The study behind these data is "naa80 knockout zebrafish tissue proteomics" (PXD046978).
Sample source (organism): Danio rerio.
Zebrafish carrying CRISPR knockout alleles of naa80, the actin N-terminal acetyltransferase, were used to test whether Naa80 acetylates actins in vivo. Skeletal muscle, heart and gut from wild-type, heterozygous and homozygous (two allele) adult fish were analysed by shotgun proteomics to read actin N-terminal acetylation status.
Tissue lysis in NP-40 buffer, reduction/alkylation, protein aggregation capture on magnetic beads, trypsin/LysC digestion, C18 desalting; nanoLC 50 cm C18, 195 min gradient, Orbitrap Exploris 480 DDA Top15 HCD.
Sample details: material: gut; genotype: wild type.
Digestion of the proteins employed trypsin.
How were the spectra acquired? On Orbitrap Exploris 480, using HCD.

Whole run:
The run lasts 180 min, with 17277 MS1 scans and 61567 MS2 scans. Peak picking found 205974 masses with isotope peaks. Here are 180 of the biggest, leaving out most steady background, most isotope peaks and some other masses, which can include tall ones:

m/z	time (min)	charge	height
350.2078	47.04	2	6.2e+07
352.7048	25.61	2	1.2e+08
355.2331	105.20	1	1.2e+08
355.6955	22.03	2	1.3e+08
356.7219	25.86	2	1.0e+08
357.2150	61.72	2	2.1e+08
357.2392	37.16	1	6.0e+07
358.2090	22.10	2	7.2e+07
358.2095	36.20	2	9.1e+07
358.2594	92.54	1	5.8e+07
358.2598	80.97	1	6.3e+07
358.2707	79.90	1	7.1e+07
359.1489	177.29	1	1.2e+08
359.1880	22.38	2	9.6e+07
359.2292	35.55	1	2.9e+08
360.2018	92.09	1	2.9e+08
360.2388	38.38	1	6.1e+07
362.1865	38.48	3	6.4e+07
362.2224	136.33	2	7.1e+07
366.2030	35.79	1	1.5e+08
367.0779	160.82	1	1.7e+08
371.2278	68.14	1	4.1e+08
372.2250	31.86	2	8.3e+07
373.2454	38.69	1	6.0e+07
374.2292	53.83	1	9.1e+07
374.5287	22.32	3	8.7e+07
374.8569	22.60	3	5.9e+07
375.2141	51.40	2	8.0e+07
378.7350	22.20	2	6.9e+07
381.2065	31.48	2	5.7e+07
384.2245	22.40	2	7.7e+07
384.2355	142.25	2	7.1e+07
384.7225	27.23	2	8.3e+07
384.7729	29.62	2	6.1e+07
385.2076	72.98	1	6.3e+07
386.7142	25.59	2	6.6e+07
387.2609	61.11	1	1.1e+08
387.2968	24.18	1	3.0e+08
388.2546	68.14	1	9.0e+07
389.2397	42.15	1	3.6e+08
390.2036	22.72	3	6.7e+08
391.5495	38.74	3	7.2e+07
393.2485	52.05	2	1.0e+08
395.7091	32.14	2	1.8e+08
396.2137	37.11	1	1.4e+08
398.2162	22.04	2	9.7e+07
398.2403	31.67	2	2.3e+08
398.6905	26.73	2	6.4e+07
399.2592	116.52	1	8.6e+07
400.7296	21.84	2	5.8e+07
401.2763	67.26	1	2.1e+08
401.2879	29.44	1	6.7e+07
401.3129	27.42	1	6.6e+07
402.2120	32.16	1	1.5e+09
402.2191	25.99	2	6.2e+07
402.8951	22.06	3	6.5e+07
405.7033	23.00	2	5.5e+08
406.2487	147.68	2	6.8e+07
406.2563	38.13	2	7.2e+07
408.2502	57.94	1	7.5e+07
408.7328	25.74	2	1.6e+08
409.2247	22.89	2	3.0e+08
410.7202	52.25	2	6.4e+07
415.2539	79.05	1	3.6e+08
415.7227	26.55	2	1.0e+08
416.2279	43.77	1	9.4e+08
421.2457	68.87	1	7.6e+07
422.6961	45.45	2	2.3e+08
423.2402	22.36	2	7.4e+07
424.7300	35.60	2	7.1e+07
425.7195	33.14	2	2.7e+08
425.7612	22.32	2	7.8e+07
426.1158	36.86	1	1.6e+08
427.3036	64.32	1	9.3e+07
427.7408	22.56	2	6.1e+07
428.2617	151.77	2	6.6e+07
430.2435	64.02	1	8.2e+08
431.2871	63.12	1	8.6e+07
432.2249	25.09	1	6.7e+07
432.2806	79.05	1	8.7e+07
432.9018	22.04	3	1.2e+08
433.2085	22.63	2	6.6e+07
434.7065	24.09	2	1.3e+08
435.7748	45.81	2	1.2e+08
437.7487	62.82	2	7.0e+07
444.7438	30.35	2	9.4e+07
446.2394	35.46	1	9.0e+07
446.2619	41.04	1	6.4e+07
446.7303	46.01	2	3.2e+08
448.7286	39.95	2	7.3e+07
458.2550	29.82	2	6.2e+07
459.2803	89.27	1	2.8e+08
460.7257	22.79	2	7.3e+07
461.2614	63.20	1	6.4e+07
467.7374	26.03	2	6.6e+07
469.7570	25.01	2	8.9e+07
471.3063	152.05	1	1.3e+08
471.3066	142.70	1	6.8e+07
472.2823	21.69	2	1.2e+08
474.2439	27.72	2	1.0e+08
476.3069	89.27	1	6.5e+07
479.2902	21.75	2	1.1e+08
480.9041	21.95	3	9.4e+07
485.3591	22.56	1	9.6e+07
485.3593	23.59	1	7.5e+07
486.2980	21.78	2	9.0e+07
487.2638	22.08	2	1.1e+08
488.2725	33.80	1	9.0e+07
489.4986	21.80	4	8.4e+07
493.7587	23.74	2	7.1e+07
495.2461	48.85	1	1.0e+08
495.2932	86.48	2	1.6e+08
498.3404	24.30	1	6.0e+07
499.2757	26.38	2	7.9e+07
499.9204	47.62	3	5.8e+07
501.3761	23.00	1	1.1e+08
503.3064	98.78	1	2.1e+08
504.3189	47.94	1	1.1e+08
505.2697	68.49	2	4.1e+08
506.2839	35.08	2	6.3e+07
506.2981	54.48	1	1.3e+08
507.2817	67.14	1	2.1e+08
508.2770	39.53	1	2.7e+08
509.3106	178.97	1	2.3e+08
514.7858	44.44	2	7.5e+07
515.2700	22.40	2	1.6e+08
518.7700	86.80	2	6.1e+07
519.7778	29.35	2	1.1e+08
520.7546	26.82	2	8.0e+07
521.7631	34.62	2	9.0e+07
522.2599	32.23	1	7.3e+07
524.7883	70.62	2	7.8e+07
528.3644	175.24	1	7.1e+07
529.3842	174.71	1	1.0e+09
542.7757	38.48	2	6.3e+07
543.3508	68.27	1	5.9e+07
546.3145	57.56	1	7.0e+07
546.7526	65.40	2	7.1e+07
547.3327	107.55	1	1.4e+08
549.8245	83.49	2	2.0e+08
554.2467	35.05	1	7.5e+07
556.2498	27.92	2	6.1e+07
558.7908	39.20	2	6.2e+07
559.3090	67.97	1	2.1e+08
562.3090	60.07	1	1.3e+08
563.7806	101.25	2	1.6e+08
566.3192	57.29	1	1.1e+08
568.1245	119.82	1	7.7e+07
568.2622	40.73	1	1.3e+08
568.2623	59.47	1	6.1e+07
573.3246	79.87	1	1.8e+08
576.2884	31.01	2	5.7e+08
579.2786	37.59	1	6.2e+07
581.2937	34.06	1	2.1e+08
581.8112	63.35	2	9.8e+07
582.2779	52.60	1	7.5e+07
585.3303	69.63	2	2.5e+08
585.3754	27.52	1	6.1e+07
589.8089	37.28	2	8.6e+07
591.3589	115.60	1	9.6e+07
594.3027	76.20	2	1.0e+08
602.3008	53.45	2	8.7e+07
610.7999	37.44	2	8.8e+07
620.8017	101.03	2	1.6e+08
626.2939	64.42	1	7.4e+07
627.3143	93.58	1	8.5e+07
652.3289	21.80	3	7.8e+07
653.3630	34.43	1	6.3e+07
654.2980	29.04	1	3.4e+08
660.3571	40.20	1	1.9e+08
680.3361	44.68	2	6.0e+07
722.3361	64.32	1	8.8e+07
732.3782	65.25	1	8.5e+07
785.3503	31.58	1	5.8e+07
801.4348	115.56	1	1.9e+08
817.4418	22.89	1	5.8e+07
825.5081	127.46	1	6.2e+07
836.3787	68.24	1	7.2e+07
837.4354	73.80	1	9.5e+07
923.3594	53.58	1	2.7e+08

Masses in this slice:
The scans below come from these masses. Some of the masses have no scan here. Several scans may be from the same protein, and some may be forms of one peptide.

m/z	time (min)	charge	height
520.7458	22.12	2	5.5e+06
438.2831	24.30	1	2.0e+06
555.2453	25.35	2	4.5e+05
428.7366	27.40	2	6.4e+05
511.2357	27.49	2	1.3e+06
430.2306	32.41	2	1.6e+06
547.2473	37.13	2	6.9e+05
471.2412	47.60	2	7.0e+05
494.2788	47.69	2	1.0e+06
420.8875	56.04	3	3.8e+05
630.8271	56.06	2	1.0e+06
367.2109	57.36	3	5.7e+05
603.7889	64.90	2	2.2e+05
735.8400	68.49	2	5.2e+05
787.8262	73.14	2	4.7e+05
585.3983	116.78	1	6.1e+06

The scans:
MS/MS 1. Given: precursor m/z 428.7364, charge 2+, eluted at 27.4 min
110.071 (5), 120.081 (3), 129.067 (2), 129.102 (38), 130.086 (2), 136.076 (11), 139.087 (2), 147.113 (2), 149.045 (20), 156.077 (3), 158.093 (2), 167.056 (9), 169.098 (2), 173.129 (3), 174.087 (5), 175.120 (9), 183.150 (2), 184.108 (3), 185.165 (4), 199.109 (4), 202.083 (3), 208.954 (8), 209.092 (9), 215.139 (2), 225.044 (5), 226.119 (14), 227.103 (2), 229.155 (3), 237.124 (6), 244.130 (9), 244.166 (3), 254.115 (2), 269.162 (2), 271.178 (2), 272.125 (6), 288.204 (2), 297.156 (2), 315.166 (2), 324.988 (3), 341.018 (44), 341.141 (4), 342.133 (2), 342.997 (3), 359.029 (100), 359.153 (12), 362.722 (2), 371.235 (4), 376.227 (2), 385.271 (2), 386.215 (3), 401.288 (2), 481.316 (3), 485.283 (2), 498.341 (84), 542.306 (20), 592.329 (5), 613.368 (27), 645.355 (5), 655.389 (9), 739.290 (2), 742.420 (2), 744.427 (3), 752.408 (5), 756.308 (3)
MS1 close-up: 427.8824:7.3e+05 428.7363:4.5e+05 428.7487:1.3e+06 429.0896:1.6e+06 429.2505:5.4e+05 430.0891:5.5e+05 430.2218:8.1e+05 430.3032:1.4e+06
Match: NSLGVNPR
Estimated probability: 85%
Protein: Plastin-2 (lcp1, Q6P698)
Peaks accounted for: 158.09 is y1-NH3; 174.09 is a2; 175.12 is y1; 202.08 is b2; 297.16 is b3-H2O; 315.17 is b3; 386.22 is y3; 485.28 is y4; 542.31 is y5; 655.39 is y6; 742.42 is y7

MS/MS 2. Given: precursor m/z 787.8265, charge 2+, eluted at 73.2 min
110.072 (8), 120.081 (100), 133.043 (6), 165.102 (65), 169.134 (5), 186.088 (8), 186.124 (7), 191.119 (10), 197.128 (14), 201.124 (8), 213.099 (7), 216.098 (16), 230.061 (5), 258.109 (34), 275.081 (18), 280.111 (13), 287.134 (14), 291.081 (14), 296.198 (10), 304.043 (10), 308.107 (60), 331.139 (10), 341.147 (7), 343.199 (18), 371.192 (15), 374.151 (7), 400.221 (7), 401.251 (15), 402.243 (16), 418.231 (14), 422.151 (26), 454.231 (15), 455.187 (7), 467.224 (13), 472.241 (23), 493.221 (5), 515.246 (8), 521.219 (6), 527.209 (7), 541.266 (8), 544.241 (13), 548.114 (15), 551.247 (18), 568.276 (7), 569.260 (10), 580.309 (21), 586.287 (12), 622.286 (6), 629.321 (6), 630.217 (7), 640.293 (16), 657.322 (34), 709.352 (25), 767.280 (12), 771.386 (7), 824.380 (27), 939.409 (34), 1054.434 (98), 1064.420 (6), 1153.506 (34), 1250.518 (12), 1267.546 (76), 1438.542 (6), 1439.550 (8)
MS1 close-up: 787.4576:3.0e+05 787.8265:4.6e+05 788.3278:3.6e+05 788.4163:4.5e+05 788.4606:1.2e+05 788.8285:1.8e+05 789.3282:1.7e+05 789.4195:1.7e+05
Match: FC[Carbamidomethyl]NVDDDELREY
Estimated probability: 99%
Protein: Cullin-associated NEDD8-dissociated protein 1 (cand1, Q802V5)
Peaks accounted for: 120.08 is immonium F; 133.04 is immonium C(cam); 275.08 is internal-C[Carbamidomethyl]N; 280.11 is a2; 308.11 is b2; 374.15 is internal-C[Carbamidomethyl]NV; 422.15 is b3; 467.22 is y3; 493.22 is a4; 521.22 is b4; 580.31 is y4; 709.35 is y5; 824.38 is y6; 939.41 is y7; 1054.43 is y8; 1153.51 is y9; 1250.52 is y10-NH3; 1267.55 is y10

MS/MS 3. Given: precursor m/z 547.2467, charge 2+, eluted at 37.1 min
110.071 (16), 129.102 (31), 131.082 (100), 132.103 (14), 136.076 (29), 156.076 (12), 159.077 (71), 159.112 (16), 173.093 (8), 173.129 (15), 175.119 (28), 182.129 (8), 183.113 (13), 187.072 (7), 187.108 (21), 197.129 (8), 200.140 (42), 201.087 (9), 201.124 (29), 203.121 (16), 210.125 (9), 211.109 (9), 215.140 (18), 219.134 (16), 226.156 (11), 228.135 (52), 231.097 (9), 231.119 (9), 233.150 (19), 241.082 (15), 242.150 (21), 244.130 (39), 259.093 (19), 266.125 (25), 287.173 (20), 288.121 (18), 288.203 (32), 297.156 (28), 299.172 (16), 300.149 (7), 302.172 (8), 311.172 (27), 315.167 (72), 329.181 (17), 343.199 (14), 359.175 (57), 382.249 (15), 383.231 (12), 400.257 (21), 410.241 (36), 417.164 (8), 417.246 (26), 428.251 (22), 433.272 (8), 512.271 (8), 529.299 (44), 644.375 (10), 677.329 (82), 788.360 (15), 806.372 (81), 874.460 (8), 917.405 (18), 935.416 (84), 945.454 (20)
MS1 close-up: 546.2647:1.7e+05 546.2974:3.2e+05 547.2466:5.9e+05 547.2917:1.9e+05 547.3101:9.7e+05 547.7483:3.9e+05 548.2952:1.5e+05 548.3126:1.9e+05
Match: SAEEMEELR
Estimated probability: 99%
Protein: Plastin-2 (lcp1, Q6P698)
Peaks accounted for: 131.08 is a2; 159.08 is b2; 175.12 is y1; 288.12 is b3; 288.20 is y2; 417.16 is b4; 417.25 is y3; 677.33 is y5; 788.36 is y6-H2O; 806.37 is y6; 917.41 is y7-H2O; 935.42 is y7

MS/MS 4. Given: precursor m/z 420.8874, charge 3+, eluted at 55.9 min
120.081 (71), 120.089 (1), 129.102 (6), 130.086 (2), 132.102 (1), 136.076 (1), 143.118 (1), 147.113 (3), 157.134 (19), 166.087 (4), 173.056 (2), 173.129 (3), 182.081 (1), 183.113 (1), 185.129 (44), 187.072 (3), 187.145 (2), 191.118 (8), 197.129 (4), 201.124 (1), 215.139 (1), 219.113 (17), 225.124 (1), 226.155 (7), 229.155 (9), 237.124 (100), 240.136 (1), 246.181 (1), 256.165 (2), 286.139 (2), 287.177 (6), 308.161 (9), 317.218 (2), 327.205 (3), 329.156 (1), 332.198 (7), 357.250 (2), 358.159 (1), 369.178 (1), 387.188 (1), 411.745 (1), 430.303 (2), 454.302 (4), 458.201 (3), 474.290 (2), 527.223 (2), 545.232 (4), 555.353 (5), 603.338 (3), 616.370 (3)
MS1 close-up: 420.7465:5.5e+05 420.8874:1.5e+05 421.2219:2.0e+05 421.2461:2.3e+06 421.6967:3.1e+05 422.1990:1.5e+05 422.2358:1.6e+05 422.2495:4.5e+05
Match: RDGESLEDLVK
Estimated probability: 90%
Protein: Plastin-2 (lcp1, Q6P698)
Peaks accounted for: 129.10 is y1-H2O; 130.09 is y1-NH3; 147.11 is y1; 229.16 is y2-NH3; 246.18 is y2; 329.16 is b3; 458.20 is b4; 474.29 is y4; 527.22 is b5-H2O; 545.23 is b5; 603.34 is y5

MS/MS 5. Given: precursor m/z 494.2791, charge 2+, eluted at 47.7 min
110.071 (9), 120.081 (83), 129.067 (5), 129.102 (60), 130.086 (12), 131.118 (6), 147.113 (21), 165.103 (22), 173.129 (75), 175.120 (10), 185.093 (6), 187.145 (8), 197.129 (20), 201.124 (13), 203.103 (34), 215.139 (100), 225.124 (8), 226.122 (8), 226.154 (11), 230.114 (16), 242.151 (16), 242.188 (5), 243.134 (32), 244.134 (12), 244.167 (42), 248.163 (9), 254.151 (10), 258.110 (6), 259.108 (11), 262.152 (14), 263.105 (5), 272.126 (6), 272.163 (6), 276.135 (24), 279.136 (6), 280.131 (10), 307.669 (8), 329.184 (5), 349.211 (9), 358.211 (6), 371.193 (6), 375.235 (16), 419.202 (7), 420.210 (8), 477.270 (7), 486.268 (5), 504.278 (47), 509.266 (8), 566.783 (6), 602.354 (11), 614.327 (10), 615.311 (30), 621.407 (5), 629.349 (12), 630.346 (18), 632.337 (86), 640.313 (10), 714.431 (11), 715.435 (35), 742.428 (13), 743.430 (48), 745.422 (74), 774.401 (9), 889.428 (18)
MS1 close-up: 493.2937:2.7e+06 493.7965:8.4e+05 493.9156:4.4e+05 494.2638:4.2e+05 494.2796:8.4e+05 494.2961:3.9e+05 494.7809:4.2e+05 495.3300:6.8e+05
Match: EIIQEISR
Estimated probability: 95%
Protein: Plastin-2 (lcp1, Q6P698)
Peaks accounted for: 175.12 is y1; 215.14 is a2; 225.12 is b2-H2O; 243.13 is b2; 262.15 is y2; 307.67 is y5-H2O²⁺; 358.21 is y3-NH3; 371.19 is internal-IQE; 375.24 is y3; 486.27 is y4-H2O; 504.28 is y4; 614.33 is y5-H2O; 615.31 is y5-NH3; 632.34 is y5; 745.42 is y6

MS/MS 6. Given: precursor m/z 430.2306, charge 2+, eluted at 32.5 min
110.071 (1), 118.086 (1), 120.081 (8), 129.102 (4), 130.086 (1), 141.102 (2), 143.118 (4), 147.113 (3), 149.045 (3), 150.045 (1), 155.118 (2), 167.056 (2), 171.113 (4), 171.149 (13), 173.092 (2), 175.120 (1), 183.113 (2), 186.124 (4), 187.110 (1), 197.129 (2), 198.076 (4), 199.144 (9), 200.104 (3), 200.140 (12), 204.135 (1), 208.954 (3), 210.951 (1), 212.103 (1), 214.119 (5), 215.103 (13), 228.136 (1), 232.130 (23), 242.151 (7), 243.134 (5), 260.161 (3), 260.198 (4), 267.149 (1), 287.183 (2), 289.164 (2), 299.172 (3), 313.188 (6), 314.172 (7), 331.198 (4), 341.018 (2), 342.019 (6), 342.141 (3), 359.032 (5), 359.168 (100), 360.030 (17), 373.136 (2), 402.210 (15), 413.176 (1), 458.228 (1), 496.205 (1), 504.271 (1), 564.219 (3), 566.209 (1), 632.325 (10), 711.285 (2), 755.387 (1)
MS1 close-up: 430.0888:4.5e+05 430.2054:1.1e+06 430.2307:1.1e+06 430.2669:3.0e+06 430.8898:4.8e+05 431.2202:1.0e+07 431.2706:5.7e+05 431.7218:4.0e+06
Match: NIGAEDLK
Estimated probability: 50%
Protein: Plastin-2 (lcp1, Q6P698), if the peptide is right
Peaks accounted for: 129.10 is y1-H2O; 130.09 is y1-NH3; 147.11 is y1; 200.14 is a2; 228.14 is b2; 260.20 is y2; 267.15 is b3-H2O; 504.27 is y4; 632.33 is y6

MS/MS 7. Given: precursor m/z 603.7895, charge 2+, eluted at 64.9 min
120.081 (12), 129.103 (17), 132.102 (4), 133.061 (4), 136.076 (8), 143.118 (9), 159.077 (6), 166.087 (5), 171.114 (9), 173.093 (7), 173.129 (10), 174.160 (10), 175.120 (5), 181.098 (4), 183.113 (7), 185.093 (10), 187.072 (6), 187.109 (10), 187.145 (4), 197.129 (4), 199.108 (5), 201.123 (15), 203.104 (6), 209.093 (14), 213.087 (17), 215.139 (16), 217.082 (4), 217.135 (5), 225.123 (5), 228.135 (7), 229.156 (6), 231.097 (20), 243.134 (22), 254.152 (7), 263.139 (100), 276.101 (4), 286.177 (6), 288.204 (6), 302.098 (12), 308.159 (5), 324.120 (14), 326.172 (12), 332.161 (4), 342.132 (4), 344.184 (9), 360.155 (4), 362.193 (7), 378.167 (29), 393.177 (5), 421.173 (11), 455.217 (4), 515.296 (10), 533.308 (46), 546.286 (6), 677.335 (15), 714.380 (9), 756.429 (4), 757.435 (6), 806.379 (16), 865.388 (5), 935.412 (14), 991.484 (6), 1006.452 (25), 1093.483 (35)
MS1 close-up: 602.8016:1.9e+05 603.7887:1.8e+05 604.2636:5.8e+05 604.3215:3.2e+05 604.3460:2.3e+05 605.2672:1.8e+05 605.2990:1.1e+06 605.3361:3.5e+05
Against scan 3, this peptide measures about 113.09 Da heavier. Recurring here: that scan's y1, y2, y5, y6 and y7.
Match: ISAEEMEELR
Estimated probability: 99%
Protein: Plastin-2 (lcp1, Q6P698)
Peaks accounted for: 173.13 is a2; 175.12 is y1; 183.11 is b2-H2O; 201.12 is b2; 254.15 is b3-H2O; 288.20 is y2; 546.29 is y4; 677.34 is y5; 806.38 is y6; 935.41 is y7; 1006.45 is y8; 1093.48 is y9

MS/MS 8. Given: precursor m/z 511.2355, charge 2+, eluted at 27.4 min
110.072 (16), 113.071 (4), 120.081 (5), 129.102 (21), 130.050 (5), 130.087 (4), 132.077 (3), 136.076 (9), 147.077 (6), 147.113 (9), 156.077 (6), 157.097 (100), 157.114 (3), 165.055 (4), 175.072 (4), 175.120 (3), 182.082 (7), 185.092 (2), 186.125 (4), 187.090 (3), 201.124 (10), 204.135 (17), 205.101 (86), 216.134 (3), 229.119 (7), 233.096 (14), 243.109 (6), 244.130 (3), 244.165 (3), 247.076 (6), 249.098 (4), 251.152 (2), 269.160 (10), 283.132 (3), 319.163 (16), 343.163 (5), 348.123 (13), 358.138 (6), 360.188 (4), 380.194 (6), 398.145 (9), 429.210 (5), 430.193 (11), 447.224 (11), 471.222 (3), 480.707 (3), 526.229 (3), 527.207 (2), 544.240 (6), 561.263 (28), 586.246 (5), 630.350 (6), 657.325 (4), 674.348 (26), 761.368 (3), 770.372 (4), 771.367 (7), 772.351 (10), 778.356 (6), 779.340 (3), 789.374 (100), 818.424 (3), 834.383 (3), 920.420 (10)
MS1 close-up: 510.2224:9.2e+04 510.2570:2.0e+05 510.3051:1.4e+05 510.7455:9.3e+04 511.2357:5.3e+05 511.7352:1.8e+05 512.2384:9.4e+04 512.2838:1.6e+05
Match: TMDLNQDGK
Estimated probability: 99%
Protein: Plastin-2 (lcp1, Q6P698)
Peaks accounted for: 129.10 is y1-H2O; 130.09 is y1-NH3; 147.11 is y1; 186.13 is y2-H2O; 201.12 is internal-DL-CO; 204.14 is y2; 205.10 is a2; 229.12 is internal-DL; 233.10 is b2; 243.11 is internal-NQ; 247.08 is internal-MD; 319.16 is y3; 343.16 is internal-DLN; 348.12 is b3; 358.14 is internal-NQD; 429.21 is y4-H2O; 430.19 is y4-NH3; 447.22 is y4; 471.22 is internal-DLNQ; 544.24 is y5-NH3; 561.26 is y5; 657.33 is y6-NH3; 674.35 is y6; 771.37 is y7-H2O; 772.35 is y7-NH3; 789.37 is y7; 920.42 is y8

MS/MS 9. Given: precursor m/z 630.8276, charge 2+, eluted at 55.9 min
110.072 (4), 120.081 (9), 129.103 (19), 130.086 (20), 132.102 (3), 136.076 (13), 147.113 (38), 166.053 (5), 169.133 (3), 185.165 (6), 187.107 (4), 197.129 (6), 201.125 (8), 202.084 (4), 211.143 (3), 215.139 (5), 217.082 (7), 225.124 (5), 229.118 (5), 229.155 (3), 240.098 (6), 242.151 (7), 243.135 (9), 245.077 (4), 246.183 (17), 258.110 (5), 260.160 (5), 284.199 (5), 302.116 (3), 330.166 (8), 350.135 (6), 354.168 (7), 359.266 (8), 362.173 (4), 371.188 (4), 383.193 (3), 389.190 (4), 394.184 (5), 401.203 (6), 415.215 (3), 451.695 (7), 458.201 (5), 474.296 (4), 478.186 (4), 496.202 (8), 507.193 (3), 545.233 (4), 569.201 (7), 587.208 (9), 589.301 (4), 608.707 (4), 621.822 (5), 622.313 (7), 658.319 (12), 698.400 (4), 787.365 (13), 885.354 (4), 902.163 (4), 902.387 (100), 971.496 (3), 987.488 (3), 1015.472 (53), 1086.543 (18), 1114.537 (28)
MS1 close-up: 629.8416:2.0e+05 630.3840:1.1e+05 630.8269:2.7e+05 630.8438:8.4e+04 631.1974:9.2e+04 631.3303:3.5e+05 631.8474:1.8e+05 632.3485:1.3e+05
Same neutral mass as scan 4, at another charge and at about the same time. Recurring here: scan 4's b4, b5, y1, y2 and y4.
Match: RDGESLEDLVK
Estimated probability: 99%
Protein: Plastin-2 (lcp1, Q6P698)
Peaks accounted for: 129.10 is y1-H2O; 130.09 is y1-NH3; 147.11 is y1; 201.13 is internal-SL; 215.14 is internal-LE-CO; 217.08 is internal-ES; 225.12 is internal-LE-H2O; 229.12 is internal-DL; 229.16 is y2-NH3; 243.14 is internal-LE; 245.08 is internal-ED; 246.18 is y2; 330.17 is internal-ESL; 359.27 is y3; 394.18 is b7²⁺; 451.70 is b8²⁺; 458.20 is b4; 474.30 is y4; 545.23 is b5; 621.82 is precursor-H2O²⁺; 622.31 is precursor-NH3²⁺; 658.32 is b6; 787.37 is b7; 885.35 is b8-NH3; 902.39 is b8; 1015.47 is b9; 1086.54 is y10-H2O; 1114.54 is b10

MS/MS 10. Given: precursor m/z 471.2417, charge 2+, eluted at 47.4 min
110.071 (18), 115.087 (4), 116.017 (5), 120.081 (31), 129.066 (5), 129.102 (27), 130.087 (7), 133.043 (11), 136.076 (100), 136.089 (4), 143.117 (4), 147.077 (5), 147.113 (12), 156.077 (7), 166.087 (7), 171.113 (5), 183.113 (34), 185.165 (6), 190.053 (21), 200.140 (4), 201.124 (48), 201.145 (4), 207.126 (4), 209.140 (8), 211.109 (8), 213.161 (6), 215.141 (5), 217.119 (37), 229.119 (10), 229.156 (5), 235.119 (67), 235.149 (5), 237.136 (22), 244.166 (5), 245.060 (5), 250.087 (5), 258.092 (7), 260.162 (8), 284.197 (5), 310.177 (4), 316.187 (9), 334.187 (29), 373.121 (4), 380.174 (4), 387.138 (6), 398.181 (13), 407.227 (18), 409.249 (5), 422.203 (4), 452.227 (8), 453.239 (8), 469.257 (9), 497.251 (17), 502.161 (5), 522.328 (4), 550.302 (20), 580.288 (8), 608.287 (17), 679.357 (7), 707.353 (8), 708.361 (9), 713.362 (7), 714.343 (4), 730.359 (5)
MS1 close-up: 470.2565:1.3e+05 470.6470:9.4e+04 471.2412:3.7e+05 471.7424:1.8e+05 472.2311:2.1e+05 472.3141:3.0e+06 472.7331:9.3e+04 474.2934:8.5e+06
Match: EVYPHVPT
Estimated probability: 98%
Protein: Cullin-associated NEDD8-dissociated protein 1 (cand1, Q802V5)
Peaks accounted for: 110.07 is immonium H; 136.08 is immonium Y; 201.12 is a2; 211.11 is b2-H2O; 217.12 is y2; 229.12 is b2; 316.19 is y3; 334.19 is internal-PHV; 398.18 is internal-YPH; 497.25 is internal-VYPH; 550.30 is y5; 608.29 is b5-H2O; 707.35 is b6-H2O; 713.36 is y6

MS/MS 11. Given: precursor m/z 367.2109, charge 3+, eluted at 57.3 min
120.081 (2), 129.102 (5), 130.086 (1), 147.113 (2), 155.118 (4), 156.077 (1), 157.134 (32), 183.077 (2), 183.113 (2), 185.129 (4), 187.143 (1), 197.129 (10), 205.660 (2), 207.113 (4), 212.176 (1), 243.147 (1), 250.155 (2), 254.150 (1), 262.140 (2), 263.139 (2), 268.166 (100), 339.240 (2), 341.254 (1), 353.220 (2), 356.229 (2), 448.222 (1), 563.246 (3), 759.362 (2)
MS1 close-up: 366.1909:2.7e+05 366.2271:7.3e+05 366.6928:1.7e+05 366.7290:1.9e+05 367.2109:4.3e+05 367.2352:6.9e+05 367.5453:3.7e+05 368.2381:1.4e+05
Match: IKVPVDWDK
Estimated probability: 90%
Protein: Plastin-2 (lcp1, Q6P698)
Peaks accounted for: 129.10 is y1-H2O; 130.09 is y1-NH3; 147.11 is y1; 262.14 is y2; 341.25 is b3; 448.22 is y3; 563.25 is y4; 759.36 is y6

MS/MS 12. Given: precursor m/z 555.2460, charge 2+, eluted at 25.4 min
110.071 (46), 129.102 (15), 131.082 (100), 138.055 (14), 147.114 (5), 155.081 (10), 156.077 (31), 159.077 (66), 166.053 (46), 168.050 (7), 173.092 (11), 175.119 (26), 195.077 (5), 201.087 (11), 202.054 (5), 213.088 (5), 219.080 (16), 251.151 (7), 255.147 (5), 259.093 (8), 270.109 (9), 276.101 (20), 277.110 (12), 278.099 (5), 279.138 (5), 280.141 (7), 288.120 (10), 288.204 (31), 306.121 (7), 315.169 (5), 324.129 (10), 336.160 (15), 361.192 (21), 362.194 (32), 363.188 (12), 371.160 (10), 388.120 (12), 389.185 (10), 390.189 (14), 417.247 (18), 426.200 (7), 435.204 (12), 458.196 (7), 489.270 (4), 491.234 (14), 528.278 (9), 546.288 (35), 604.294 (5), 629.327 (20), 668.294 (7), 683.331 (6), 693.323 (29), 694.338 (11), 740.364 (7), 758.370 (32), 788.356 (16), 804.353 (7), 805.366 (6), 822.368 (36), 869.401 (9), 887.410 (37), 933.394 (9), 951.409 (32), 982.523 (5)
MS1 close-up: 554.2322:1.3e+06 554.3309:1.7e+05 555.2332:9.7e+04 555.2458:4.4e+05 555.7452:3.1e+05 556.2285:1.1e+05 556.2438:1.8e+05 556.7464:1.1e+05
Compared with scan 3, the neutral mass is about 16.00 Da heavier. Shared peaks include scan 3's b2, b3, y1, y2 and y3. Shifted by that mass: that scan's y5 to 693.32, y6 to 822.37, y7 to 951.41.
Match: SAEEM[Oxidation]EELR
Estimated probability: 99%
Protein: Plastin-2 (lcp1, Q6P698)
Peaks accounted for: 131.08 is a2; 159.08 is b2; 175.12 is y1; 270.11 is b3-H2O; 288.12 is b3; 288.20 is y2; 417.25 is y3; 528.28 is y4-H2O; 546.29 is y4; 629.33 is y5-CH4SO; 693.32 is y5; 758.37 is y6-CH4SO; 804.35 is y6-H2O; 822.37 is y6; 887.41 is y7-CH4SO; 933.39 is y7-H2O; 951.41 is y7

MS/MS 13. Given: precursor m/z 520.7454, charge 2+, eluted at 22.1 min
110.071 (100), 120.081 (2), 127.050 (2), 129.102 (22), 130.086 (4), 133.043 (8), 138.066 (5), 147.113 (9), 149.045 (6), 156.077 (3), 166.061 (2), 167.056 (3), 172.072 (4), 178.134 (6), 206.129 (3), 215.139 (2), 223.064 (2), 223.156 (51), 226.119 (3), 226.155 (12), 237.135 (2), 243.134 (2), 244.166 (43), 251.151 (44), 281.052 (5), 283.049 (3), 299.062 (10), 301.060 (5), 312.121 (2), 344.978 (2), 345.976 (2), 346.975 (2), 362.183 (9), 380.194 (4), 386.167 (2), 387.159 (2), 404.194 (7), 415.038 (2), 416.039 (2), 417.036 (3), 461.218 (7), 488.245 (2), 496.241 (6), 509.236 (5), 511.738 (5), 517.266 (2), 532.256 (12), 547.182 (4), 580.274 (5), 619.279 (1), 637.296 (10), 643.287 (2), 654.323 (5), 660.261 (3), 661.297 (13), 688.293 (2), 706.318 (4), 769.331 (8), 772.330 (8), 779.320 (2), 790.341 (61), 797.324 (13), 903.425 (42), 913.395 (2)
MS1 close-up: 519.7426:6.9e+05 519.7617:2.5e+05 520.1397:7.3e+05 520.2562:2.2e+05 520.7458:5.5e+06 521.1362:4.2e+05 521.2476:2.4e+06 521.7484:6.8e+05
Match: HLEEAGC[Carbamidomethyl]PK
Estimated probability: 99%
Protein: Plastin-2 (lcp1, Q6P698)
Peaks accounted for: 110.07 is immonium H; 129.10 is y1-H2O; 130.09 is y1-NH3; 133.04 is immonium C(cam); 147.11 is y1; 215.14 is internal-LE-CO; 223.16 is a2; 226.16 is y2-H2O; 243.13 is internal-LE; 244.17 is y2; 251.15 is b2; 362.18 is b3-H2O; 380.19 is b3; 387.16 is y7-NH3²⁺; 404.19 is y3; 461.22 is y4; 509.24 is b4; 511.74 is precursor-H2O²⁺; 532.26 is y5; 580.27 is b5; 619.28 is b6-H2O; 637.30 is b6; 643.29 is y6-H2O; 661.30 is y6; 769.33 is a7; 772.33 is y7-H2O; 779.32 is b7-H2O; 790.34 is y7; 797.32 is b7; 903.43 is y8

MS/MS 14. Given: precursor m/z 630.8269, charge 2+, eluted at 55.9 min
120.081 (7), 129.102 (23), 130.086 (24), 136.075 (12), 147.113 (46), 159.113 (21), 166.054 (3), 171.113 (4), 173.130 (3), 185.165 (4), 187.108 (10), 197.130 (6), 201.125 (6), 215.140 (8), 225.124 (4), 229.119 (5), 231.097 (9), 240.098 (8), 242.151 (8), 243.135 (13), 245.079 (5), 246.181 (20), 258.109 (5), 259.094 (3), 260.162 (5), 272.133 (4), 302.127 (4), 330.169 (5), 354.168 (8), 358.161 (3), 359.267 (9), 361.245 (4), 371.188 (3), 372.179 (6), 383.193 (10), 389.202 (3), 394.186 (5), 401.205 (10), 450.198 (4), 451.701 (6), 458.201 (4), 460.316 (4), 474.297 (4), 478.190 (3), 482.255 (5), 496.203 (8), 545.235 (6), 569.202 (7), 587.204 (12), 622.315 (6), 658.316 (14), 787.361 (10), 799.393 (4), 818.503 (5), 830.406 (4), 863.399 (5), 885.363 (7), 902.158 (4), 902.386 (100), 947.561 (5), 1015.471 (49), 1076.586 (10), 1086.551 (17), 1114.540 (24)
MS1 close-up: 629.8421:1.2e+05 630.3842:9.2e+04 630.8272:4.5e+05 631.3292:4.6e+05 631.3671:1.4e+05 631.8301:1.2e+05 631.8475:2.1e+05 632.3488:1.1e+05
The same neutral mass as scan 4, at another charge and at about the same time. Recurring here: scan 4's b4, b5, y1, y2 and y4.
Match: RDGESLEDLVK
Estimated probability: 99%
Protein: Plastin-2 (lcp1, Q6P698)
Peaks accounted for: 129.10 is y1-H2O; 130.09 is y1-NH3; 147.11 is y1; 173.13 is internal-SL-CO; 201.13 is internal-SL; 215.14 is internal-LE-CO; 225.12 is internal-LE-H2O; 229.12 is internal-DL; 243.14 is internal-LE; 245.08 is internal-ED; 246.18 is y2; 272.13 is b2; 330.17 is internal-ESL; 358.16 is internal-LED; 359.27 is y3; 394.19 is b7²⁺; 451.70 is b8²⁺; 458.20 is b4; 474.30 is y4; 545.24 is b5; 622.32 is precursor-NH3²⁺; 658.32 is b6; 787.36 is b7; 885.36 is b8-NH3; 902.39 is b8; 1015.47 is b9; 1086.55 is a10; 1114.54 is b10

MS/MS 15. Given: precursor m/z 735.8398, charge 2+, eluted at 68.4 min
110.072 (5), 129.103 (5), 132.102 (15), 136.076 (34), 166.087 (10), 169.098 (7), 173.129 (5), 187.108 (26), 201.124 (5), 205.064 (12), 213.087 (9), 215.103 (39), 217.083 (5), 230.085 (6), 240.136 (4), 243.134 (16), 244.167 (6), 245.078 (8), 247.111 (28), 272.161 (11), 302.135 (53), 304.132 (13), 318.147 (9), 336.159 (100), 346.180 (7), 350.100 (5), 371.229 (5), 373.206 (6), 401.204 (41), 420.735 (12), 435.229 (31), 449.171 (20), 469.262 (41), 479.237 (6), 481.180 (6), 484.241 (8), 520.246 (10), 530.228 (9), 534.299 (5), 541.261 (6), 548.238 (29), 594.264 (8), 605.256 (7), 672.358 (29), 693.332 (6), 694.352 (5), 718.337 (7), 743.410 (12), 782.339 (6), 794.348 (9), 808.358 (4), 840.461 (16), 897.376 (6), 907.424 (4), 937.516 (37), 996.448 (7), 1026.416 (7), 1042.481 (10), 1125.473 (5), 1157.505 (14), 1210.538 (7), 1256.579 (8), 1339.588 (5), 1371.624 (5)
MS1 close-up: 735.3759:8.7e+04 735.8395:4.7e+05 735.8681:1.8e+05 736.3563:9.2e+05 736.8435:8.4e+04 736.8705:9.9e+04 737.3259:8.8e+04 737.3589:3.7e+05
Match: VDVDGNGHISTDEL
Estimated probability: 99%
Protein: Plastin-2 (lcp1, Q6P698)
Peaks accounted for: 110.07 is immonium H; 132.10 is y1; 187.11 is a2; 215.10 is b2; 243.13 is y2-H2O; 794.35 is b8; 907.42 is b9; 1042.48 is y10; 1157.51 is y11; 1210.54 is b12; 1256.58 is y12; 1339.59 is b13; 1371.62 is y13

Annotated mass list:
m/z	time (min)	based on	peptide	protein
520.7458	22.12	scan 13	HLEEAGC[Carbamidomethyl]PK	lcp1
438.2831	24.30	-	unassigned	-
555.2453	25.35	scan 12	SAEEM[Oxidation]EELR	lcp1
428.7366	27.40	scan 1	NSLGVNPR	lcp1
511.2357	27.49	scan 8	TMDLNQDGK	lcp1
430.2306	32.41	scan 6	NIGAEDLK (only a guess)	lcp1, if the peptide is right
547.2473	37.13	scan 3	SAEEMEELR	lcp1
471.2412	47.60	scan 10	EVYPHVPT	cand1
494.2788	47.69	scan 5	EIIQEISR	lcp1
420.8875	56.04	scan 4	RDGESLEDLVK	lcp1
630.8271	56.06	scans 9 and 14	RDGESLEDLVK	lcp1
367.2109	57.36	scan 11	IKVPVDWDK	lcp1
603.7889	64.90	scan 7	ISAEEMEELR	lcp1
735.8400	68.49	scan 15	VDVDGNGHISTDEL	lcp1
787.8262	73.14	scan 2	FC[Carbamidomethyl]NVDDDELREY	cand1
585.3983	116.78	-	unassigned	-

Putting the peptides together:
- Scans 1, 3, 4, 5, 7, 8, 9, 11, 12, 13, 14 and 15: 9 peptides of Plastin-2 (lcp1, Q6P698). These scans cover residues 6-15, 21-34, 52-68, 251-261, 275-283, 403-410 and 431-439 of its 624 residues. Scan 6 may belong here too.
- Scans 2 and 10: 2 peptides of Cullin-associated NEDD8-dissociated protein 1 (cand1, Q802V5). These scans cover residues 263-274 and 289-296 of its 1230 residues.